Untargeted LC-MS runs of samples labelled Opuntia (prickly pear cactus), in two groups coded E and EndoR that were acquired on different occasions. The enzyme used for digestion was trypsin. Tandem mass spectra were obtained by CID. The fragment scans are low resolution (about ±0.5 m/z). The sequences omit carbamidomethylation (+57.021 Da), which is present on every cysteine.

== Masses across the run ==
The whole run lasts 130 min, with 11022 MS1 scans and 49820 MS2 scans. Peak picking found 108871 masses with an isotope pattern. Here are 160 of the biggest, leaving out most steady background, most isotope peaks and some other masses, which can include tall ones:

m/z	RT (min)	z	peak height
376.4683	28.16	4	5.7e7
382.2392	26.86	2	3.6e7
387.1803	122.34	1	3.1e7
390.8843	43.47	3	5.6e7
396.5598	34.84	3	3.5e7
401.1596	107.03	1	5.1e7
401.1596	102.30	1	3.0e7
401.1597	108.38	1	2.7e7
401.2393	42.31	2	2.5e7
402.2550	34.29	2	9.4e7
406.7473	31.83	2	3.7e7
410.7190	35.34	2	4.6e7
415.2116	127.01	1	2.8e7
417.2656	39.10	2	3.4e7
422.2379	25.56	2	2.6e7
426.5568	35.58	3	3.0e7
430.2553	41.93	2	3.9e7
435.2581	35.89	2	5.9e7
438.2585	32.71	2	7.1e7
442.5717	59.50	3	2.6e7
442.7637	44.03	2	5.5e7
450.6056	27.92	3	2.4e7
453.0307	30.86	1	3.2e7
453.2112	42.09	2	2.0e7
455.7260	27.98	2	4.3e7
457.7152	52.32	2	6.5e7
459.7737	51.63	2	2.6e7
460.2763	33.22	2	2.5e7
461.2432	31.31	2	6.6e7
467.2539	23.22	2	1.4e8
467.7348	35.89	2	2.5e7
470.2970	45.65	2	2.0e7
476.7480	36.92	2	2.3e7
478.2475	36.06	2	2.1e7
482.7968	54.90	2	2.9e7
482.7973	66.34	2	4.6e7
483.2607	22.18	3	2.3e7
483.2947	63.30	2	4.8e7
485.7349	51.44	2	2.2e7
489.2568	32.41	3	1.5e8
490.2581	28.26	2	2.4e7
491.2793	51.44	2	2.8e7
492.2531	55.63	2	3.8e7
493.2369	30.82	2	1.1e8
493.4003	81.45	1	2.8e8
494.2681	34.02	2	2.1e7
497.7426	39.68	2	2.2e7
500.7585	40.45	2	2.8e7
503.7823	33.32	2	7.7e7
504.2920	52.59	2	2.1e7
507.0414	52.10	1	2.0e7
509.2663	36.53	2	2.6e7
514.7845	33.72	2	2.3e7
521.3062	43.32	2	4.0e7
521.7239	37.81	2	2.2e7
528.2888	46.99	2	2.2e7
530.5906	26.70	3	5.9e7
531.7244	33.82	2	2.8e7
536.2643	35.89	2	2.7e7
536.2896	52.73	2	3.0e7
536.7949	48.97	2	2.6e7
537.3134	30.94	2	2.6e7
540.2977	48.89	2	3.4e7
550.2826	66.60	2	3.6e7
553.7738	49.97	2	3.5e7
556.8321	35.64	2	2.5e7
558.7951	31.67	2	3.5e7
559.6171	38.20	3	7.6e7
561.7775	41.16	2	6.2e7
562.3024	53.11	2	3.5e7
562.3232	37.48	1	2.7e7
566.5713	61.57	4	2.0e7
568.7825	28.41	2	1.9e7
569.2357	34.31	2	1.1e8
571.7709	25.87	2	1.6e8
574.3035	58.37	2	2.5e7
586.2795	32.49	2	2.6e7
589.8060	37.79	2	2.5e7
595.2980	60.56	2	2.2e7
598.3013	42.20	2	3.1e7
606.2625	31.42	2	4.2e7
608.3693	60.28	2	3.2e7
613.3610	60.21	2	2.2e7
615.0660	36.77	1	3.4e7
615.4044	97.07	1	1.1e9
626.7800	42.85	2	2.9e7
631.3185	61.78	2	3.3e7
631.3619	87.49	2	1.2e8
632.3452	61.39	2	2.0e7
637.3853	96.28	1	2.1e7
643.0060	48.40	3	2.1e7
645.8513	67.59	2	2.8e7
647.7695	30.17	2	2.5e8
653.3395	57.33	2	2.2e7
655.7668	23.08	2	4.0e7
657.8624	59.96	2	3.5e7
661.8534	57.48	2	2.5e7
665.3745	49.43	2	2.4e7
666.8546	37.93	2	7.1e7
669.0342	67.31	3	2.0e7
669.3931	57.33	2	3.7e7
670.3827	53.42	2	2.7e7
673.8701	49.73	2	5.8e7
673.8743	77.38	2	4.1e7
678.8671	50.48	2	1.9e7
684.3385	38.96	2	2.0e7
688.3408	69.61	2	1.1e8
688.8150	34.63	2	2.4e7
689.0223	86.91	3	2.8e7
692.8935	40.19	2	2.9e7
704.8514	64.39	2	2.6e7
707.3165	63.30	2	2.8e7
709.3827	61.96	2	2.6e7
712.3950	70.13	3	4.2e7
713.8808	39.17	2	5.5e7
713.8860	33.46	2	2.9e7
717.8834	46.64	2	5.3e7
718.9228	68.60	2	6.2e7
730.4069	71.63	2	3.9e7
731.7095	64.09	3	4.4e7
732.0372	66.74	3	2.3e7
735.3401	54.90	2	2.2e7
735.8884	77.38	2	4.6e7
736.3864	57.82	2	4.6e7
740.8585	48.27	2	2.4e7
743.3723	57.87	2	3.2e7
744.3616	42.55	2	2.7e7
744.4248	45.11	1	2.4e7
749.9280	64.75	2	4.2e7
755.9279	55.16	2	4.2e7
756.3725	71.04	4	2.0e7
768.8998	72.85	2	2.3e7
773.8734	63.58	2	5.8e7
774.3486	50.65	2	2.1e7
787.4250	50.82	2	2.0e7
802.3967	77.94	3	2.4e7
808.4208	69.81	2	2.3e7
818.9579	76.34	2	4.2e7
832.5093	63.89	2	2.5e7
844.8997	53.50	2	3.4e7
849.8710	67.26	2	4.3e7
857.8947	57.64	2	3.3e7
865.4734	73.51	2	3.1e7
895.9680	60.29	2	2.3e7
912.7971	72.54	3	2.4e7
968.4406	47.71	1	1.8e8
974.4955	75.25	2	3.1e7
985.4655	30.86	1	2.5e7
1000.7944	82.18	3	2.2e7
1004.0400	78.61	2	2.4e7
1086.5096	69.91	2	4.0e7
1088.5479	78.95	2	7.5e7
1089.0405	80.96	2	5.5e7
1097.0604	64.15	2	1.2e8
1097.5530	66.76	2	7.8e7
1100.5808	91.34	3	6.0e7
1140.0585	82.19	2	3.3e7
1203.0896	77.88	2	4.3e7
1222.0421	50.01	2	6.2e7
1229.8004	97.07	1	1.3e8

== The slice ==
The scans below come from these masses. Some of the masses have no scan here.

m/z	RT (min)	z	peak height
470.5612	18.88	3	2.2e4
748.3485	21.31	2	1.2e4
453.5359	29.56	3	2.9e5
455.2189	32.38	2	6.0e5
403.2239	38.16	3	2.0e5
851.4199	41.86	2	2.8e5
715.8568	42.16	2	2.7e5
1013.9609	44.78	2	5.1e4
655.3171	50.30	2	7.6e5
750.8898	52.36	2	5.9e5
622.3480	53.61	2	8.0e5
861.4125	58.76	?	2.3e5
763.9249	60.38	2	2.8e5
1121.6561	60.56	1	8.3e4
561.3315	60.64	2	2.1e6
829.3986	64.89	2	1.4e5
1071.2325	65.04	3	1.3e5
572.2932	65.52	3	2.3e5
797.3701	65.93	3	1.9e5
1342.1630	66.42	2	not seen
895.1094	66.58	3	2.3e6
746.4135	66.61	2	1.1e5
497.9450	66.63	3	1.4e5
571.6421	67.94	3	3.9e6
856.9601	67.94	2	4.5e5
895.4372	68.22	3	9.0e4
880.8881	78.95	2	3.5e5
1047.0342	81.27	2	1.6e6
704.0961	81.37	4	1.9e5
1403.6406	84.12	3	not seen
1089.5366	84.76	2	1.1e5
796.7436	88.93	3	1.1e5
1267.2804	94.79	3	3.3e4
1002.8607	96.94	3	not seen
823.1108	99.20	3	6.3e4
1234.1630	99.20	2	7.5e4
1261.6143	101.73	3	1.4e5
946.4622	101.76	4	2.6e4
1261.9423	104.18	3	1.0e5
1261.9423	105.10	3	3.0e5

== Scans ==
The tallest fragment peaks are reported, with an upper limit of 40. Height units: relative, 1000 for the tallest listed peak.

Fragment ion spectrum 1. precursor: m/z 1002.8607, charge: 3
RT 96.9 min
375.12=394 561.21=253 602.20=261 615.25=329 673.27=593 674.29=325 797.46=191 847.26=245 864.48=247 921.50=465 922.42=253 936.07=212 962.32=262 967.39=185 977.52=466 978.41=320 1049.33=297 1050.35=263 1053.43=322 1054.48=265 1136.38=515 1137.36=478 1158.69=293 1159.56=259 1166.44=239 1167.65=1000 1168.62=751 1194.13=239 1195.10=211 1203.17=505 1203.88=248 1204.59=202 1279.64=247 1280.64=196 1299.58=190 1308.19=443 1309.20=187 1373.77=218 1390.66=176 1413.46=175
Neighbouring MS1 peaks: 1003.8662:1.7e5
Possible peptides:
* LLFEVAPLGLLIENAGGYSSDGTQSVLDK, probability 0.99
Peak identities: 375.12: y3; 561.21: y5; 847.26: y8; 962.32: y9; 1049.33: y10; 1136.38: y11; 1299.58: y12; 1413.46: y14; 864.48: y17(2+); 977.52: y19(2+); 1167.65: y23(2+); 1203.17: y24(2+); 602.20: b5; 673.27: b6; 1053.43: b10; 1166.44: b11; 1279.64: b12; 797.46: b15(2+); 936.07: b18(2+); 1194.13: y24-H2O(2+); 1390.66: y27(2+) or b13-H2O; 674.29: b6 isotope; 1054.48: b10 isotope; 1280.64: b12 isotope

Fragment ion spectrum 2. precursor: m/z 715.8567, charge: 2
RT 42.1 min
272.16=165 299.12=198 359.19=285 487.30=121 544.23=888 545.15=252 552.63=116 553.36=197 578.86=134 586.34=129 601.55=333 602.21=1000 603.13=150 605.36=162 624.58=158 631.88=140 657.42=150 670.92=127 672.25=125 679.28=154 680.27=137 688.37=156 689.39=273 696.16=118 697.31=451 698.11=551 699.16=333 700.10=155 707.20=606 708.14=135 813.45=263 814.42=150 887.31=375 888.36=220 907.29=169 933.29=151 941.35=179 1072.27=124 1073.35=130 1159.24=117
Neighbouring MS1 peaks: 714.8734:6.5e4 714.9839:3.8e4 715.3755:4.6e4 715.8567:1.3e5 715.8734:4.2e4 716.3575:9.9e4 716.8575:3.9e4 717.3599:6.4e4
Possible peptides:
* YYYQVGIGQSPR, probability 0.99
Peak identities: 272.16: y2; 359.19: y3; 487.30: y4; 544.23: y5; 657.42: y6; 813.45: y8; 941.35: y9; 887.31: b7; 697.31: y7-NH3; 299.12: a2; 689.39: a5; 707.20: precursor-H2O(2+); 545.15: y5 isotope; 814.42: y8 isotope; 888.36: b7 isotope

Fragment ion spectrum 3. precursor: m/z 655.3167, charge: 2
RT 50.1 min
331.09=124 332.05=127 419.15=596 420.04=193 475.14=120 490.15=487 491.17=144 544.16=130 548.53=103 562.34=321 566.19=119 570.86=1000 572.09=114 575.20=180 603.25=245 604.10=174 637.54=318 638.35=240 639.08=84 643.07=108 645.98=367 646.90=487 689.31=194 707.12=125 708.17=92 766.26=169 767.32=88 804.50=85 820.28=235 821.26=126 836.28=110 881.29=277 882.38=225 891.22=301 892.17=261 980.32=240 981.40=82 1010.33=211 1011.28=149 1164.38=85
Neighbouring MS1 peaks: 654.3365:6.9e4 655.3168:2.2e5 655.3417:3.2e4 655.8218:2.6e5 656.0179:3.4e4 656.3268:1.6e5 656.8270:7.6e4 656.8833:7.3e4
Possible peptides:
* ADIEDYLASQGK, probability 0.99
Peak identities: 332.05: y3; 419.15: y4; 490.15: y5; 603.25: y6; 766.26: y7; 881.29: y8; 1010.33: y9; 562.34: y10(2+); 544.16: b5; 707.12: b6; 820.28: b7; 891.22: b8; 645.98: precursor-H2O(2+); 420.04: y4 isotope; 491.17: y5 isotope; 767.32: y7 isotope; 821.26: b7 isotope; 1011.28: y9 isotope

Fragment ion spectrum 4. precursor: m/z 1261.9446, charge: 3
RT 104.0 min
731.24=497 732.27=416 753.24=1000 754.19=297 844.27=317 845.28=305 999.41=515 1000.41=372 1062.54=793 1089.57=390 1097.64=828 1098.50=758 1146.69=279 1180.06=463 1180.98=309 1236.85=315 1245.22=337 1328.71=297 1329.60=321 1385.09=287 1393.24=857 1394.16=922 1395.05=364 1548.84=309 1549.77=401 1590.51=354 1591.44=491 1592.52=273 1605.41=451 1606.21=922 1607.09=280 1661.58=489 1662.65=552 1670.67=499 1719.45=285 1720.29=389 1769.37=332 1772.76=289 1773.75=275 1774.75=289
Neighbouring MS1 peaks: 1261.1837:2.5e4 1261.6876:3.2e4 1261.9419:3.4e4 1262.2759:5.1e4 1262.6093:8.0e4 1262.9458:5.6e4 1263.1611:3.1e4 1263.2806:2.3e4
Possible peptides:
* DLPN[+0.9840]GGLANVAATVMNLHGFEAPSDYEPTLIEVVDN, probability 0.60
* DLPNGGLAN[+0.9840]VAATVMNLHGFEAPSDYEPTLIEVVDN, probability 0.10
* something unlisted, probability 0.30
The fragments leave the site open.
Peak identities, taking the likeliest candidate: 999.41: y9; 1590.51: y14; 1661.58: y15; 1180.06: y21(2+); 1245.22: y22(2+); 1097.64: b22(2+); 1328.71: b26(2+); 1393.24: b27(2+); 1548.84: b30(2+); 1605.41: b31(2+); 1719.45: b33(2+); 1769.37: b34(2+) or y34-H2O(2+); 1772.76: y16-H2O or b18-NH3; 1000.41: y9 isotope; 1662.65: y15 isotope

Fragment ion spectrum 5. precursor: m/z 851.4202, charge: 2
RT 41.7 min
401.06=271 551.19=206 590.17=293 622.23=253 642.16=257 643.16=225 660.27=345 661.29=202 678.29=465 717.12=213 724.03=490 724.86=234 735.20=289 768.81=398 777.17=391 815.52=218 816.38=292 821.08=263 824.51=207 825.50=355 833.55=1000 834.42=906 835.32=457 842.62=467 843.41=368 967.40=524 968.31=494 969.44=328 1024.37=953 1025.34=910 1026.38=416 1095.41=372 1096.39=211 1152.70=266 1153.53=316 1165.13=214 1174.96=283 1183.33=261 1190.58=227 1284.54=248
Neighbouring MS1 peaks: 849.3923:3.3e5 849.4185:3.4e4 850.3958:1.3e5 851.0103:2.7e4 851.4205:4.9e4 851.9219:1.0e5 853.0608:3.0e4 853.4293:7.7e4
Possible peptides:
* GVVYTSAGPTFASESTK, probability 0.90
Peak identities: 551.19: y5; 622.23: y6; 967.40: y9; 1024.37: y10; 1095.41: y11; 642.16: y13(2+); 724.03: y14(2+); 678.29: b7; 735.20: b8; 401.06: b4-H2O; 590.17: b6-NH3; 660.27: b7-H2O; 842.62: precursor-H2O(2+); 1096.39: y11 isotope

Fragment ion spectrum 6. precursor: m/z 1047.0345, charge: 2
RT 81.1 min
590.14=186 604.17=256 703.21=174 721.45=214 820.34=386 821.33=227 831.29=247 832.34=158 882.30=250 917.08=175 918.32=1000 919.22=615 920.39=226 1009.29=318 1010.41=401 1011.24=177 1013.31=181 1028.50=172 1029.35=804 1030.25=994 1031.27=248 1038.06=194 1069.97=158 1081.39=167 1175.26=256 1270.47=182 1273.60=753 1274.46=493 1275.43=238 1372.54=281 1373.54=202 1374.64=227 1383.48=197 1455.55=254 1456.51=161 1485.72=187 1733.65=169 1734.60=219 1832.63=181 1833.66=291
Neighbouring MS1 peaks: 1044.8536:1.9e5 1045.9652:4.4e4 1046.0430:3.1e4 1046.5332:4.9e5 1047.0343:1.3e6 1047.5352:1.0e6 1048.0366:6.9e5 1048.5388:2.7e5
Possible peptides:
* ELMAYLVNLQSNLDEVNK, probability 0.90
Peak identities: 604.17: y5; 831.29: y7; 918.32: y8; 1273.60: y11; 1372.54: y12; 1485.72: y13; 820.34: b7; 1733.65: b15; 590.14: b5-H2O; 703.21: b6-H2O; 1029.35: y9-NH3 or b9-H2O; 1038.06: precursor-H2O(2+); 821.33: b7 isotope; 832.34: y7 isotope; 919.22: y8 isotope; 1274.46: y11 isotope; 1373.54: y12 isotope; 1734.60: b15 isotope

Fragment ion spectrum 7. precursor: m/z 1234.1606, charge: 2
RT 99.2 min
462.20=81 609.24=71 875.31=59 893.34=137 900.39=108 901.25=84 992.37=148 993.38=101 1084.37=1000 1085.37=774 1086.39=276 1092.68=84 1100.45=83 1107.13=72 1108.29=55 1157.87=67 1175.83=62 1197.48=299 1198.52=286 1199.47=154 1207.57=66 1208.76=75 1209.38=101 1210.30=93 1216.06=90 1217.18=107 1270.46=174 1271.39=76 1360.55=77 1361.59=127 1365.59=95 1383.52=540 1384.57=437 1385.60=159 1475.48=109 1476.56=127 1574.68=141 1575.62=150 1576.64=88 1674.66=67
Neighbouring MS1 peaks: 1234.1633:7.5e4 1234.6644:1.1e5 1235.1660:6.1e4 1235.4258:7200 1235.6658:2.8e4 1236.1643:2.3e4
Possible peptides:
* GVQPLLDAVVDYLPSPLDLPSMK, probability 0.90
Peak identities: 462.20: y4; 900.39: y8; 1084.37: y10; 1197.48: y11; 1360.55: y12; 1475.48: y13; 1574.68: y14; 893.34: b9; 992.37: b10; 1270.46: b12; 1383.52: b13; 875.31: b9-H2O; 1365.59: b13-H2O; 993.38: b10 isotope; 1085.37: y10 isotope; 1198.52: y11 isotope; 1271.39: b12 isotope; 1384.57: b13 isotope; 1575.62: y14 isotope

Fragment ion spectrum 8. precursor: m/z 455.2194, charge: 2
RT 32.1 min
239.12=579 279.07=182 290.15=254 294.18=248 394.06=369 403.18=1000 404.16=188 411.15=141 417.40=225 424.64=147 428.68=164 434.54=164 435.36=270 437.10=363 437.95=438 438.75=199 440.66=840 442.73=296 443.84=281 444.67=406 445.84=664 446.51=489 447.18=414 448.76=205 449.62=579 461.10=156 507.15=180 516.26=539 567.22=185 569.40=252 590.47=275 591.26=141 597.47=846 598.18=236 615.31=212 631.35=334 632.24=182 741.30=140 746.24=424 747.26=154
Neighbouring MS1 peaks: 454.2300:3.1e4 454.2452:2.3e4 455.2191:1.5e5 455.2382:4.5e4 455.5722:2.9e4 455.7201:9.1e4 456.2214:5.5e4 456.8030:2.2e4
Possible peptides:
* YDDIVER, probability 0.60
* something unlisted, probability 0.40
Peak identities: 403.18: y3; 516.26: y4; 631.35: y5; 746.24: y6; 279.07: b2; 394.06: b3; 507.15: b4; 445.84: precursor-H2O(2+); 404.16: y3 isotope; 632.24: y5 isotope; 747.26: y6 isotope

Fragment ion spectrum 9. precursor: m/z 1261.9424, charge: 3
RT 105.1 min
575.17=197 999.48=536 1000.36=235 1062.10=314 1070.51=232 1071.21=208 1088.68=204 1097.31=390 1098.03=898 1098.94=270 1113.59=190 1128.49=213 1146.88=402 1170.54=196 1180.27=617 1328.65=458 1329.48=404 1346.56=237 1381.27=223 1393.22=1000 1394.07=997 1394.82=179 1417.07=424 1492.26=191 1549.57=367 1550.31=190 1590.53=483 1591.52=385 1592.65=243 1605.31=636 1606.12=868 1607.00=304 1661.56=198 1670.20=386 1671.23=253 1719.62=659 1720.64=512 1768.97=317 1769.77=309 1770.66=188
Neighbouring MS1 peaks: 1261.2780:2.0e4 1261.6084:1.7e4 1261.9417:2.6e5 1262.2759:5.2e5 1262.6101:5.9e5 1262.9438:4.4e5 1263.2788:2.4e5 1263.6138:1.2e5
Possible peptides:
* DLPN[+0.9840]GGLANVAATVMNLHGFEAPSDYEPTLIEVVDN, probability 0.55
* DLPNGGLANVAATVMN[+0.9840]LHGFEAPSDYEPTLIEVVDN, probability 0.20
* DLPNGGLAN[+0.9840]VAATVMNLHGFEAPSDYEPTLIEVVDN, probability 0.10
* something unlisted, probability 0.15
The fragments leave the site open.
Peak identities, taking the likeliest candidate: 575.17: y5; 999.48: y9; 1128.49: y10; 1590.53: y14; 1180.27: y21(2+); 1381.27: y25(2+); 1417.07: y26(2+); 1062.10: b21(2+); 1098.03: b22(2+); 1328.65: b26(2+); 1393.22: b27(2+); 1492.26: b29(2+); 1605.31: b31(2+); 1670.20: b32(2+); 1719.62: b33(2+); 1768.97: b34(2+); 1088.68: b22-H2O(2+); 1661.56: y15 or b32-NH3(2+); 1000.36: y9 isotope; 1591.52: y14 isotope

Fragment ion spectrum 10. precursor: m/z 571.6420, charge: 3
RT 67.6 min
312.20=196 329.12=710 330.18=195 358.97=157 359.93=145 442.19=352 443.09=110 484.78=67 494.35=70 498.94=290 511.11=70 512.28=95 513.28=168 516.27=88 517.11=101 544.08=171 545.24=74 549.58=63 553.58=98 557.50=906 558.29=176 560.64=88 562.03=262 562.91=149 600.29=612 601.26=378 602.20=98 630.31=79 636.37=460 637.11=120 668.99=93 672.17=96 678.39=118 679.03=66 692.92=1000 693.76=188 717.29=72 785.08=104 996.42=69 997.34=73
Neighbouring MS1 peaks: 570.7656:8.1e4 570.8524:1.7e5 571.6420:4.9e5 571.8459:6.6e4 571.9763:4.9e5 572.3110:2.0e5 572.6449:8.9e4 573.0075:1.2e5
Possible peptides:
* KEWGVPADLFGALPGR, probability 0.90
Peak identities: 329.12: y3; 442.19: y4; 513.28: y5; 717.29: y7; 557.50: y11(2+); 600.29: b5; 996.42: b9; 498.94: b9(2+); 636.37: b12(2+); 692.92: b13(2+); 312.20: y3-NH3; 443.09: y4 isotope

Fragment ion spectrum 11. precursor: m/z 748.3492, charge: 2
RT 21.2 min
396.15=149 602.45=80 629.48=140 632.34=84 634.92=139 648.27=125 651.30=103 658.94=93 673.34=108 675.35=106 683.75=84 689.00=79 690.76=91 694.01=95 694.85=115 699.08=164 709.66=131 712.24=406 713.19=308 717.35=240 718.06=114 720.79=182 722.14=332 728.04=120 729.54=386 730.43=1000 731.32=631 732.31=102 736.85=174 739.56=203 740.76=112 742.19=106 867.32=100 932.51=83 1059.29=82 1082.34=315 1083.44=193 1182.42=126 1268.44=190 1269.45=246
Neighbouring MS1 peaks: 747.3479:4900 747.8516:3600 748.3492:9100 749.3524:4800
Possible peptides:
* NISVSQESSSDTNK, probability 0.90
Peak identities: 651.30: y6; 867.32: y8; 1082.34: y10; 1268.44: y12; 634.92: y12(2+); 629.48: b6; 932.51: b9; 396.15: b4-H2O; 739.56: precursor-H2O(2+); 1083.44: y10 isotope

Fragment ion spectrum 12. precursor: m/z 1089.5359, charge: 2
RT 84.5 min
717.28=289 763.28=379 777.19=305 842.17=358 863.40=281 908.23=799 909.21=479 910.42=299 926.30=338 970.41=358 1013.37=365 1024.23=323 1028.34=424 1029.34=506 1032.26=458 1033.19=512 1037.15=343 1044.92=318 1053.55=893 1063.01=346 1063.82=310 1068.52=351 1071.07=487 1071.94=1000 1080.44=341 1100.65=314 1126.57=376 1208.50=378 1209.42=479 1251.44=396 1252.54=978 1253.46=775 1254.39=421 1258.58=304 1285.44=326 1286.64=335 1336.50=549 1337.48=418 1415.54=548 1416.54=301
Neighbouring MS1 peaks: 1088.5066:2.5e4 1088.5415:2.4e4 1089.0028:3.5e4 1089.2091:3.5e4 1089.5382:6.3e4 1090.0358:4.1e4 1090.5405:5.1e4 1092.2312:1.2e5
Possible peptides:
* NPSADMLLQESELDFDLIK, probability 0.60
* something unlisted, probability 0.40
Peak identities: 863.40: y7; 1208.50: y10; 1336.50: y11; 842.17: b8; 970.41: b9; 1080.44: precursor-H2O(2+); 1337.48: y11 isotope

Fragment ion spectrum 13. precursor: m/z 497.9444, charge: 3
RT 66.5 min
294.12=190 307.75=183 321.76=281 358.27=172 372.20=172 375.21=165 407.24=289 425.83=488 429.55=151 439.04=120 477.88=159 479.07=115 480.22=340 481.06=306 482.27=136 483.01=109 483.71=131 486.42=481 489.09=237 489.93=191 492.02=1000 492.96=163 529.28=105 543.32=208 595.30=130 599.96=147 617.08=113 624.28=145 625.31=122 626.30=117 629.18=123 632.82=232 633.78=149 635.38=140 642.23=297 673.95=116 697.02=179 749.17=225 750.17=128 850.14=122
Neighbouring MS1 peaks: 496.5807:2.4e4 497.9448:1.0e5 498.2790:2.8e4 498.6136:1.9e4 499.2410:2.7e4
Possible peptides:
* VKWDLTDNLIFK, probability 0.99
Peak identities: 294.12: y2; 407.24: y3; 749.17: y6; 375.21: y6(2+); 425.83: y7(2+); 632.82: y10(2+); 697.02: y11(2+); 529.28: b4; 642.23: b5; 321.76: b5(2+); 372.20: b6(2+); 429.55: b7(2+); 486.42: b8(2+); 543.32: b9(2+); 599.96: b10(2+); 492.02: precursor-H2O(3+); 750.17: y6 isotope

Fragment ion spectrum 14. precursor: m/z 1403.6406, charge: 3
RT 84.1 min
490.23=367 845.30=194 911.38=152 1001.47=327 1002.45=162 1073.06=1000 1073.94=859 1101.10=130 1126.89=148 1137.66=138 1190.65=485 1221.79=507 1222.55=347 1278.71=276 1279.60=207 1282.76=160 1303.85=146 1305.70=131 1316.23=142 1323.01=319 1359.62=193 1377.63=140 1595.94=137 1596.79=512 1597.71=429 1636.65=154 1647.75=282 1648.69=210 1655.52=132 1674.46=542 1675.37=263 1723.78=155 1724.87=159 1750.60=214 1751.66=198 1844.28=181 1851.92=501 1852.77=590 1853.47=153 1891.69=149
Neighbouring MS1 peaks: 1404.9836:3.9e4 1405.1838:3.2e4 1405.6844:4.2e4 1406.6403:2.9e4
Possible peptides: no confident match

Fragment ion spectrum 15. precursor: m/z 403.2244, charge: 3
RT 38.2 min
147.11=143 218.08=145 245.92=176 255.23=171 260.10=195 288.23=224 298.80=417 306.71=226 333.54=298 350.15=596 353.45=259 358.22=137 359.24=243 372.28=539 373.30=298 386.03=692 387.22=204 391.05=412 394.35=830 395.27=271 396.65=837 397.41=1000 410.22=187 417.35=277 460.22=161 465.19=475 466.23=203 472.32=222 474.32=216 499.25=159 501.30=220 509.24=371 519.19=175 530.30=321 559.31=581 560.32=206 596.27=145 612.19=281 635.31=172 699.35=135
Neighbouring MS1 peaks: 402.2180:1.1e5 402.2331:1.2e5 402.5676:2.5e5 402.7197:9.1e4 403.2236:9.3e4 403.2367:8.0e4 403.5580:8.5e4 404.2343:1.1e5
Possible peptides:
* RPVGVSFGFGGK, probability 0.99
Peak identities: 147.11: y1; 465.19: y5; 612.19: y6; 306.71: y6(2+); 699.35: y7; 350.15: y7(2+); 410.22: b4; 509.24: b5; 255.23: b5(2+); 596.27: b6; 298.80: b6(2+); 372.28: b7(2+); 474.32: b9(2+); 397.41: precursor-H2O(3+); 466.23: y5 isotope

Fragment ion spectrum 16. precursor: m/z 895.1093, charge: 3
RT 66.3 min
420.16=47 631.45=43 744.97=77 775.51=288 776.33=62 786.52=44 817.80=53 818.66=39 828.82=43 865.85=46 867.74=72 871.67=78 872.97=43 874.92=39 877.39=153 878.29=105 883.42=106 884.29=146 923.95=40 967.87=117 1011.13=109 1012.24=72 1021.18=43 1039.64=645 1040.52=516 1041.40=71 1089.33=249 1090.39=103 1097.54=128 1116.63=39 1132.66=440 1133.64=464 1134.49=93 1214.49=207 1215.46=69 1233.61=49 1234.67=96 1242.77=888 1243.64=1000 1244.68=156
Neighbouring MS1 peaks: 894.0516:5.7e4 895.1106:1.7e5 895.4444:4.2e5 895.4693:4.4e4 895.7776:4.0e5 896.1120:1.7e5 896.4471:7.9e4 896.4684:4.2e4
Possible peptides:
* AQGYSVGSSLVEEDKLDLANSLMEK, probability 0.99
Peak identities: 1133.64: y10; 631.45: y11(2+); 817.80: y14(2+); 867.74: y15(2+); 923.95: y16(2+); 967.87: y17(2+); 1011.13: y18(2+); 1039.64: y19(2+); 1089.33: y20(2+); 1132.66: y21(2+); 1214.49: y22(2+); 1242.77: y23(2+); 828.82: y23(3+); 871.67: y24(3+); 420.16: b4; 1116.63: y10-NH3; 1243.64: y11-H2O; 1233.61: y23-H2O(2+); 775.51: y7-NH3 or b15(2+); 1134.49: y10 isotope; 1244.68: y11-H2O isotope

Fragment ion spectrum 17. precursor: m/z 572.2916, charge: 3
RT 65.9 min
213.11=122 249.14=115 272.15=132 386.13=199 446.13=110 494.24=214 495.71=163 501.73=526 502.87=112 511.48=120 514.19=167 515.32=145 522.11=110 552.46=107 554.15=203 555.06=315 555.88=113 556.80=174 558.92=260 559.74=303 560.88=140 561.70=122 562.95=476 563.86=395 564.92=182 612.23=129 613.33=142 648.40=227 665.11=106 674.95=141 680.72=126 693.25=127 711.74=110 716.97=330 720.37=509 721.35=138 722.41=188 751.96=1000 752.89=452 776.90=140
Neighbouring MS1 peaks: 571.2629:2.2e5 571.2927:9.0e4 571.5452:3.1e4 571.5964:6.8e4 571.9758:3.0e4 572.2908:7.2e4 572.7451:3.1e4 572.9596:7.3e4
Possible peptides:
* VLPALAGAMDDFQNPR, probability 0.99
Peak identities: 272.15: y2; 386.13: y3; 514.19: y4; 751.96: y14(2+); 213.11: b2; 494.24: b5; 693.25: b8; 722.41: b14(2+)

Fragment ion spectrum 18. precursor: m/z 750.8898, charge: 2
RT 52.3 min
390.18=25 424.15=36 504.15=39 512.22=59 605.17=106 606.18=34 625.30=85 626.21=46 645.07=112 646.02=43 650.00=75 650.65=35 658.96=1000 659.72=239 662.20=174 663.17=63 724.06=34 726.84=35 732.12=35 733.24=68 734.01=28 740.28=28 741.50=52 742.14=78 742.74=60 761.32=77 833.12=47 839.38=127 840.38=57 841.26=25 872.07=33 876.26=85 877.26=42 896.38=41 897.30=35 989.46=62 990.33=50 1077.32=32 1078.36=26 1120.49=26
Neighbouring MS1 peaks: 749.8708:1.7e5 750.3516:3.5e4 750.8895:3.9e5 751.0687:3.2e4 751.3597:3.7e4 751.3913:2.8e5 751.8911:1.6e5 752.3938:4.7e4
Possible peptides:
* ALPVMIDVGTNNEK, probability 0.99
Peak identities: 390.18: y3; 504.15: y4; 605.17: y5; 662.20: y6; 761.32: y7; 876.26: y8; 989.46: y9; 1120.49: y10; 658.96: y12(2+); 512.22: b5; 625.30: b6; 740.28: b7; 839.38: b8; 896.38: b9; 645.07: y6-NH3; 606.18: y5 isotope; 626.21: b6 isotope; 646.02: y6-NH3 isotope; 663.17: y6 isotope; 840.38: b8 isotope; 877.26: y8 isotope; 990.33: y9 isotope

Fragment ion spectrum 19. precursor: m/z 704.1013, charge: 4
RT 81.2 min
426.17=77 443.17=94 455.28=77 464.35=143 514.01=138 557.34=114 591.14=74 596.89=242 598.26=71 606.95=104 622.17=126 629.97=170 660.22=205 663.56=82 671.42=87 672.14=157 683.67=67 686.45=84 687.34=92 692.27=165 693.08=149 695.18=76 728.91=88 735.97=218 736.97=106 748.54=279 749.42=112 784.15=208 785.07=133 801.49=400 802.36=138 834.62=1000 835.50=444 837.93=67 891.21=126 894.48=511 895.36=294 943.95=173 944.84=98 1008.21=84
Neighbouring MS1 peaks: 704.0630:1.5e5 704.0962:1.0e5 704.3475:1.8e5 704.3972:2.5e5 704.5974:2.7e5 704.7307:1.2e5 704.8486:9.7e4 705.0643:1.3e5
Possible peptides:
* EGKPMAELAVWMEVEAHQFEPVASK, probability 0.90
Peak identities: 557.34: y10(2+); 671.42: y12(2+); 735.97: y13(2+); 801.49: y14(2+); 894.48: y15(2+); 596.89: y15(3+); 943.95: y16(2+); 464.35: b9(2+); 514.01: b10(2+); 606.95: b11(2+)

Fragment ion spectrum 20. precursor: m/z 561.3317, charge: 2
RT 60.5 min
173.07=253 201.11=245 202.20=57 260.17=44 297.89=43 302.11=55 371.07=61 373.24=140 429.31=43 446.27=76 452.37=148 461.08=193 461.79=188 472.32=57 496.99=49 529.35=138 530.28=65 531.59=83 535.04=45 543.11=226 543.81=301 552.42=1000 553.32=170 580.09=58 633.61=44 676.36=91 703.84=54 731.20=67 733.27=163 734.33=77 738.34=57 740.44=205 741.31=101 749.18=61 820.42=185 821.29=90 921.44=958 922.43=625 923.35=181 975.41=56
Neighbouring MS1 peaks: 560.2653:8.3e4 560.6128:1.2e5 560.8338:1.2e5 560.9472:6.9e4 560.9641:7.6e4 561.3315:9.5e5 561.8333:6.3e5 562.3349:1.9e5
Possible peptides:
* SITSGFGVLLK, probability 0.99
Peak identities: 260.17: y2; 373.24: y3; 472.32: y4; 529.35: y5; 676.36: y6; 733.27: y7; 820.42: y8; 921.44: y9; 461.08: y9(2+); 201.11: b2; 302.11: b3; 446.27: b5; 749.18: b8; 975.41: b10; 452.37: y9-H2O(2+); 371.07: b4-H2O; 731.20: b8-H2O; 173.07: a2; 552.42: precursor-H2O(2+); 530.28: y5 isotope; 734.33: y7 isotope; 821.29: y8 isotope; 922.43: y9 isotope

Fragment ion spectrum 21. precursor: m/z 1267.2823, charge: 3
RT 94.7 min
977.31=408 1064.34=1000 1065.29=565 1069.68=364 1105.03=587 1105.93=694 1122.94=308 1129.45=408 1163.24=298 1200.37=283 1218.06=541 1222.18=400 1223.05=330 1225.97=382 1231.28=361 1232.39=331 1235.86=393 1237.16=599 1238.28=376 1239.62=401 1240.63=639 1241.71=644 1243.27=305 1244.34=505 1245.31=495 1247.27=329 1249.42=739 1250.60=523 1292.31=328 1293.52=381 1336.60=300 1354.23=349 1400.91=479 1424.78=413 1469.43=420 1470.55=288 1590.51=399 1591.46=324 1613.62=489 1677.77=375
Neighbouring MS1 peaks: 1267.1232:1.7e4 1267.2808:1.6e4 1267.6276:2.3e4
Possible peptides:
* DLPNGGLANVAATVM[+15.9949]NLHGFEAPSDYEPTLIEVVDN picked at isotope +1, probability 0.25
* DLPNGGLANVAATVM[+15.9949]NLHGFEAPSDYEPTLIEVVDN[+0.9840], probability 0.05
* DLPN[+0.9840]GGLANVAATVM[+15.9949]NLHGFEAPSDYEPTLIEVVDN, probability 0.05
* something unlisted, probability 0.65
The 1 Da shift has two readings: isotope or deamidation.
Peak identities, taking the likeliest candidate: 1590.51: y14; 1122.94: y20(2+); 1424.78: y26(2+); 1069.68: b21(2+); 1105.03: b22(2+); 1336.60: b26(2+); 1400.91: b27(2+); 1677.77: b32(2+); 1591.46: y14 isotope

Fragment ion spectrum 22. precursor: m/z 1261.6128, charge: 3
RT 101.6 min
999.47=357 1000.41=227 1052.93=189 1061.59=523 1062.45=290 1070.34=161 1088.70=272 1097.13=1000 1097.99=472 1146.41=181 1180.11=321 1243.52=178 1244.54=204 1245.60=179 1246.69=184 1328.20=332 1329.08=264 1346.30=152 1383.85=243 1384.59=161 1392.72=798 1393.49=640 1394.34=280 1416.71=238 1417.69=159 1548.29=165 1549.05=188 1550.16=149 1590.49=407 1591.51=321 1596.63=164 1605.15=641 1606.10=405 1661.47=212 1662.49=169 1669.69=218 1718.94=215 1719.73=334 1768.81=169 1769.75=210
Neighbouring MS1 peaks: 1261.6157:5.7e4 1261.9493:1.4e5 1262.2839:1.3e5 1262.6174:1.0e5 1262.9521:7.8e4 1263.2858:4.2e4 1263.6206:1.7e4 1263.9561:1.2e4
Possible peptides:
* DLPNGGLANVAATVMNLHGFEAPSDYEPTLIEVVDN, probability 0.90
Peak identities: 999.47: y9; 1590.49: y14; 1661.47: y15; 1180.11: y21(2+); 1416.71: y26(2+); 1061.59: b21(2+); 1097.13: b22(2+); 1246.69: b25(2+); 1328.20: b26(2+); 1392.72: b27(2+); 1548.29: b30(2+); 1605.15: b31(2+); 1669.69: b32(2+); 1718.94: b33(2+); 1768.81: y34-H2O(2+) or b34(2+); 1000.41: y9 isotope; 1591.51: y14 isotope; 1662.49: y15 isotope

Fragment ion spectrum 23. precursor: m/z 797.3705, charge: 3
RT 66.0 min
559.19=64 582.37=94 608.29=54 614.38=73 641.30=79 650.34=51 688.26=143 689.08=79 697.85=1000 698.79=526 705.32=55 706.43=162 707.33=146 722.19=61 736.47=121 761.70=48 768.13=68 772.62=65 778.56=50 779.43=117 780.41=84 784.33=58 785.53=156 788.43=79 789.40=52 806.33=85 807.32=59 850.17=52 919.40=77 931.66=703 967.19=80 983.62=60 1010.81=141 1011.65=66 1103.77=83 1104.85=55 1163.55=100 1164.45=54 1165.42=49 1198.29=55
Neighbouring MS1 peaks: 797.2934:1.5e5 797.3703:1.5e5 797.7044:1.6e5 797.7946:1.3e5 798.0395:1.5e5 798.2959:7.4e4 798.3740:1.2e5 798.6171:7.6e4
Possible peptides:
* SPWSCLDDHEPFLTTADSAIK, probability 0.90
Peak identities: 705.32: y7; 806.33: y8; 919.40: y9; 1163.55: y11; 582.37: y11(2+); 967.19: y17(2+); 1010.81: y18(2+); 1103.77: y19(2+); 614.38: b10(2+); 736.47: b12(2+); 688.26: y7-NH3; 788.43: y8-H2O; 706.43: y13-H2O(2+); 689.08: y7-NH3 isotope; 1164.45: y11 isotope

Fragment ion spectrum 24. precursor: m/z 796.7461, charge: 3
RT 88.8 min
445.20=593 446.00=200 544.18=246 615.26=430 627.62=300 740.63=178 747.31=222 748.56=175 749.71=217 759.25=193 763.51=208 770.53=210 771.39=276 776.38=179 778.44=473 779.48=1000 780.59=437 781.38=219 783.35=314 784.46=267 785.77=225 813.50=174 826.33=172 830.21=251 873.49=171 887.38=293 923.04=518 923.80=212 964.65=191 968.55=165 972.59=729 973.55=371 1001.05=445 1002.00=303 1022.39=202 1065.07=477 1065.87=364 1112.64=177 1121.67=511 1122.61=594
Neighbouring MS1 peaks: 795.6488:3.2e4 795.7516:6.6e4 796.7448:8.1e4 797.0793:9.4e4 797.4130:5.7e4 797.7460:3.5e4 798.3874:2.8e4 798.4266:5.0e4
Possible peptides:
* KGYEVLFMVDAIDEYAVGQLK, probability 0.99
Peak identities: 445.20: y4; 544.18: y5; 615.26: y6; 778.44: y7; 1022.39: y9; 776.38: y14(2+); 968.55: b8; 627.62: b11(2+); 887.38: b15(2+); 923.04: b16(2+); 972.59: b17(2+); 1001.05: b18(2+); 1065.07: b19(2+); 1121.67: b20(2+); 1112.64: b20-H2O(2+); 446.00: y4 isotope

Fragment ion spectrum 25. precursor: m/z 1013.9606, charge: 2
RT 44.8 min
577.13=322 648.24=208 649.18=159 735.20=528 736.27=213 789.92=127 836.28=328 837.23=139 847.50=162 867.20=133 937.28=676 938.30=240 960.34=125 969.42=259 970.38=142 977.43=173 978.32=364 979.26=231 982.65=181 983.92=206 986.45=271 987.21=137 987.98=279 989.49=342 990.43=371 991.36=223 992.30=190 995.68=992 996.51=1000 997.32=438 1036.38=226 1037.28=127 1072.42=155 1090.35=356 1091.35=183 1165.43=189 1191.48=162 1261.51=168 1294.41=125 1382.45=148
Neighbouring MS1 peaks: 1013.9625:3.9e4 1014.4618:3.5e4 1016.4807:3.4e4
Possible peptides:
* AADLFQSEEVTTSANQCR, probability 0.99
Peak identities: 577.13: y4; 648.24: y5; 735.20: y6; 836.28: y7; 937.28: y8; 1036.38: y9; 1165.43: y10; 1294.41: y11; 978.32: y17(2+); 991.36: b9; 1090.35: b10; 1191.48: b11; 1072.42: b10-H2O; 736.27: y6 isotope; 837.23: y7 isotope; 938.30: y8 isotope; 1037.28: y9 isotope; 1091.35: b10 isotope

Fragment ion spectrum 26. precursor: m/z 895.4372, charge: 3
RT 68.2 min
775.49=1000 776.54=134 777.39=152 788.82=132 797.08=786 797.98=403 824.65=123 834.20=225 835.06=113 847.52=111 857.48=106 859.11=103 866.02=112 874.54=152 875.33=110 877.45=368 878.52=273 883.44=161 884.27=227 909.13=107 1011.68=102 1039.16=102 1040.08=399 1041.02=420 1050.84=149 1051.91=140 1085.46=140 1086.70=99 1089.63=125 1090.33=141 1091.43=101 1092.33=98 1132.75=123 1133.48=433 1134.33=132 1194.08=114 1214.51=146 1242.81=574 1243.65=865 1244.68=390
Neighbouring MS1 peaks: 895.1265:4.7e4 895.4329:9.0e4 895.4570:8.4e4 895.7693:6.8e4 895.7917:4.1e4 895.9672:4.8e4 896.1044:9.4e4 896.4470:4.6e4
Possible peptides:
* AQGYSVGSSLVEEDKLDLAN[+0.9840]SLMEK, probability 0.65
* something unlisted, probability 0.35
Peak identities: 1011.68: y18(2+); 1089.63: y20(2+); 1133.48: y21(2+); 1214.51: y22(2+)

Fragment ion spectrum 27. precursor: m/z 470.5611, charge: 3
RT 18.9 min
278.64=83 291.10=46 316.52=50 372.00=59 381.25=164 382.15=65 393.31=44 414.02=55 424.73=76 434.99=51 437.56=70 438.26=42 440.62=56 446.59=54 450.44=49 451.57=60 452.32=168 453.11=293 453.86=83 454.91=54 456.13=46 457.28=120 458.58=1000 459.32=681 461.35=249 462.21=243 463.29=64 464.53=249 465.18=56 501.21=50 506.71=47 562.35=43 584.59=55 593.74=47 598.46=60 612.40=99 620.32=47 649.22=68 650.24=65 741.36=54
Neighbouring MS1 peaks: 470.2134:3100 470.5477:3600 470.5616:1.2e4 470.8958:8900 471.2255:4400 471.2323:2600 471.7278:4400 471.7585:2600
Possible peptides:
* SRQEMESTGIGSK, probability 0.99
Peak identities: 291.10: y3; 461.35: y5; 562.35: y6; 649.22: y7; 501.21: b4; 381.25: b6(2+); 424.73: b7(2+); 464.53: precursor-H2O(3+)

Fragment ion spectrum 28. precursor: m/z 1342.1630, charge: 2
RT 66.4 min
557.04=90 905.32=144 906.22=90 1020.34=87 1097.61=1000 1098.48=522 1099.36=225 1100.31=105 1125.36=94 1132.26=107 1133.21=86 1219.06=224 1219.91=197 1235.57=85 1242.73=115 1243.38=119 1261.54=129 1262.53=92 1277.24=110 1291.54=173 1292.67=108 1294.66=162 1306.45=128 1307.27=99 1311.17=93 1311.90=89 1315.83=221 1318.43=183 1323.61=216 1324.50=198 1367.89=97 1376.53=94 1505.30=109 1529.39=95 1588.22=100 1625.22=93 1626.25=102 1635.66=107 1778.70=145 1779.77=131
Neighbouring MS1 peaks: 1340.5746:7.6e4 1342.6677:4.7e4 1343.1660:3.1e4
Possible peptides:
* AQGYSVGSSLVEEDKLDLANSLMEK, probability 0.90
Peak identities: 905.32: y8; 1020.34: y9; 1261.54: y11; 1376.53: y12; 1242.73: y23(2+); 1306.45: y24(2+); 1778.70: b17; 1635.66: a16; 906.22: y8 isotope; 1262.53: y11 isotope; 1779.77: b17 isotope

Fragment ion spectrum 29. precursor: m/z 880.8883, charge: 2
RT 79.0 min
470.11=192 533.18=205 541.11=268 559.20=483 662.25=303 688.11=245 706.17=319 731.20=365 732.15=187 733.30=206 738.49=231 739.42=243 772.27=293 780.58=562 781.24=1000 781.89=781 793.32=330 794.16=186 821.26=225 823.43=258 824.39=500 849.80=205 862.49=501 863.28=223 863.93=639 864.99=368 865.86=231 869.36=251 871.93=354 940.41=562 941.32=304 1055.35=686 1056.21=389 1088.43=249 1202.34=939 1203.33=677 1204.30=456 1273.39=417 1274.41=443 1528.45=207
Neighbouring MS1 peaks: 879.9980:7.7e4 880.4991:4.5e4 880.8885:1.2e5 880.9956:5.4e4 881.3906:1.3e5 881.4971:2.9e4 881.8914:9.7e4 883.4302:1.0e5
Possible peptides:
* AETDAAFDFMEDALSK, probability 0.99
Peak identities: 533.18: y5; 662.25: y6; 793.32: y7; 940.41: y8; 1055.35: y9; 1202.34: y10; 1273.39: y11; 781.24: y14(2+); 559.20: b6; 706.17: b7; 821.26: b8; 470.11: b5-H2O; 541.11: b6-H2O; 688.11: b7-H2O; 871.93: precursor-H2O(2+); 794.16: y7 isotope; 941.32: y8 isotope; 1056.21: y9 isotope; 1203.33: y10 isotope

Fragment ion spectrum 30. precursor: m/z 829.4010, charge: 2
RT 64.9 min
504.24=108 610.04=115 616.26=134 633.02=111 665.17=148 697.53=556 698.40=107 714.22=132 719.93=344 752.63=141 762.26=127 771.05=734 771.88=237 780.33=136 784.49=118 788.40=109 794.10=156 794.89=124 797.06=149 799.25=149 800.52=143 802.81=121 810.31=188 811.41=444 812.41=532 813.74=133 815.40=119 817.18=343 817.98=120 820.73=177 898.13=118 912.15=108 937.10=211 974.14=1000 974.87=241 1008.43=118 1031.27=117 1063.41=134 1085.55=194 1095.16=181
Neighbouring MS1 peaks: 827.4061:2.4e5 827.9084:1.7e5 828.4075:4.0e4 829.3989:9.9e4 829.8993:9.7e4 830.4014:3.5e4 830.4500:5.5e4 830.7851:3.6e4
Possible peptides: none found

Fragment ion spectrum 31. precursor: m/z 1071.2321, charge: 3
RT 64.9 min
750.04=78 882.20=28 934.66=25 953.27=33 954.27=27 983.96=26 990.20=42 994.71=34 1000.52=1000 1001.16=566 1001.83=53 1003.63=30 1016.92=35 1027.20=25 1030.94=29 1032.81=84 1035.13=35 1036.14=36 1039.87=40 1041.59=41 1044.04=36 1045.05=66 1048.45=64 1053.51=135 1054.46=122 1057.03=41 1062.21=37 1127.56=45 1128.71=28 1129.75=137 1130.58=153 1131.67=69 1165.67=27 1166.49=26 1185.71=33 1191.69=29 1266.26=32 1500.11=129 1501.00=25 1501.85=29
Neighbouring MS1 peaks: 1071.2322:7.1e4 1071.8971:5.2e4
Possible peptides: none found

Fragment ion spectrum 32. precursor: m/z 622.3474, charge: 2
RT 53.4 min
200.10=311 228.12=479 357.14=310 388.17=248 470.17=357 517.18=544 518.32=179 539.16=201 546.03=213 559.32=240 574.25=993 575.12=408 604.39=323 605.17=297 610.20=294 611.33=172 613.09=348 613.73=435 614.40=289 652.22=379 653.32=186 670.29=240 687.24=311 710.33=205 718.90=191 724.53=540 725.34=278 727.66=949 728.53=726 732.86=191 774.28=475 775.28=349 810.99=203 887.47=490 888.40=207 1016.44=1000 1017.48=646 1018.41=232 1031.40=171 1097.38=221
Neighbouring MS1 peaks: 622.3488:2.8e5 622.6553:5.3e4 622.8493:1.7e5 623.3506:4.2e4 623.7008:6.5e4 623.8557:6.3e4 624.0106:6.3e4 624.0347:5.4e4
Possible peptides:
* NIELSIGELQK, probability 0.99
Peak identities: 388.17: y3; 517.18: y4; 574.25: y5; 687.24: y6; 774.28: y7; 887.47: y8; 1016.44: y9; 228.12: b2; 357.14: b3; 470.17: b4; 670.29: b6; 1097.38: b10; 539.16: b5-H2O; 710.33: b7-NH3; 200.10: a2; 613.73: precursor-H2O(2+); 518.32: y4 isotope; 575.12: y5 isotope; 888.40: y8 isotope; 1017.48: y9 isotope

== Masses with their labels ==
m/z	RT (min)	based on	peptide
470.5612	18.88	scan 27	SRQEMESTGIGSK
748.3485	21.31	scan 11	NISVSQESSSDTNK
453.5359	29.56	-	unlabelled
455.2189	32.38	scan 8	YDDIVER (uncertain)
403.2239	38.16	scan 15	RPVGVSFGFGGK
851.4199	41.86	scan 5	GVVYTSAGPTFASESTK
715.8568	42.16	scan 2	YYYQVGIGQSPR
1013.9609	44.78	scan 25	AADLFQSEEVTTSANQCR
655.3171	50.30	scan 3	ADIEDYLASQGK
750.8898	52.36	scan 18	ALPVMIDVGTNNEK
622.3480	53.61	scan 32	NIELSIGELQK
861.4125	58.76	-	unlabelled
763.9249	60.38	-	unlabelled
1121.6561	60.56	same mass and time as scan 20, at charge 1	SITSGFGVLLK
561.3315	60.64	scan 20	SITSGFGVLLK
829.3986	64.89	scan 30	unlabelled
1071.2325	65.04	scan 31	unlabelled
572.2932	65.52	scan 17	VLPALAGAMDDFQNPR
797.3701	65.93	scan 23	SPWSCLDDHEPFLTTADSAIK
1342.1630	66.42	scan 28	AQGYSVGSSLVEEDKLDLANSLMEK
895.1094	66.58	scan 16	AQGYSVGSSLVEEDKLDLANSLMEK
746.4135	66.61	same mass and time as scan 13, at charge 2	VKWDLTDNLIFK
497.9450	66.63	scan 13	VKWDLTDNLIFK
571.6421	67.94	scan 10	KEWGVPADLFGALPGR
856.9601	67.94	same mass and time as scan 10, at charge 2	KEWGVPADLFGALPGR
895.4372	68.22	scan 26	AQGYSVGSSLVEEDKLDLAN[+0.9840]SLMEK (uncertain)
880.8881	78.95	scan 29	AETDAAFDFMEDALSK
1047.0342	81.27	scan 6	ELMAYLVNLQSNLDEVNK
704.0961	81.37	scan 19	EGKPMAELAVWMEVEAHQFEPVASK
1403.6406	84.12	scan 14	unlabelled
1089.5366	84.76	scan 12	NPSADMLLQESELDFDLIK (uncertain)
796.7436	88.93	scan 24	KGYEVLFMVDAIDEYAVGQLK
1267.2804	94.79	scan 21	DLPNGGLANVAATVM[+15.9949]NLHGFEAPSDYEPTLIEVVDN picked at isotope +1 (only a guess)
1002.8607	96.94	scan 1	LLFEVAPLGLLIENAGGYSSDGTQSVLDK
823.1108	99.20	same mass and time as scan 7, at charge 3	GVQPLLDAVVDYLPSPLDLPSMK
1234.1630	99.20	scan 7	GVQPLLDAVVDYLPSPLDLPSMK
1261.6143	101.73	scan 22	DLPNGGLANVAATVMNLHGFEAPSDYEPTLIEVVDN
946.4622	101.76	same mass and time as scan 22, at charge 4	DLPNGGLANVAATVMNLHGFEAPSDYEPTLIEVVDN
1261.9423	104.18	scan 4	DLPN[+0.9840]GGLANVAATVMNLHGFEAPSDYEPTLIEVVDN (uncertain)
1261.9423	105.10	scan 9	DLPN[+0.9840]GGLANVAATVMNLHGFEAPSDYEPTLIEVVDN (site uncertain)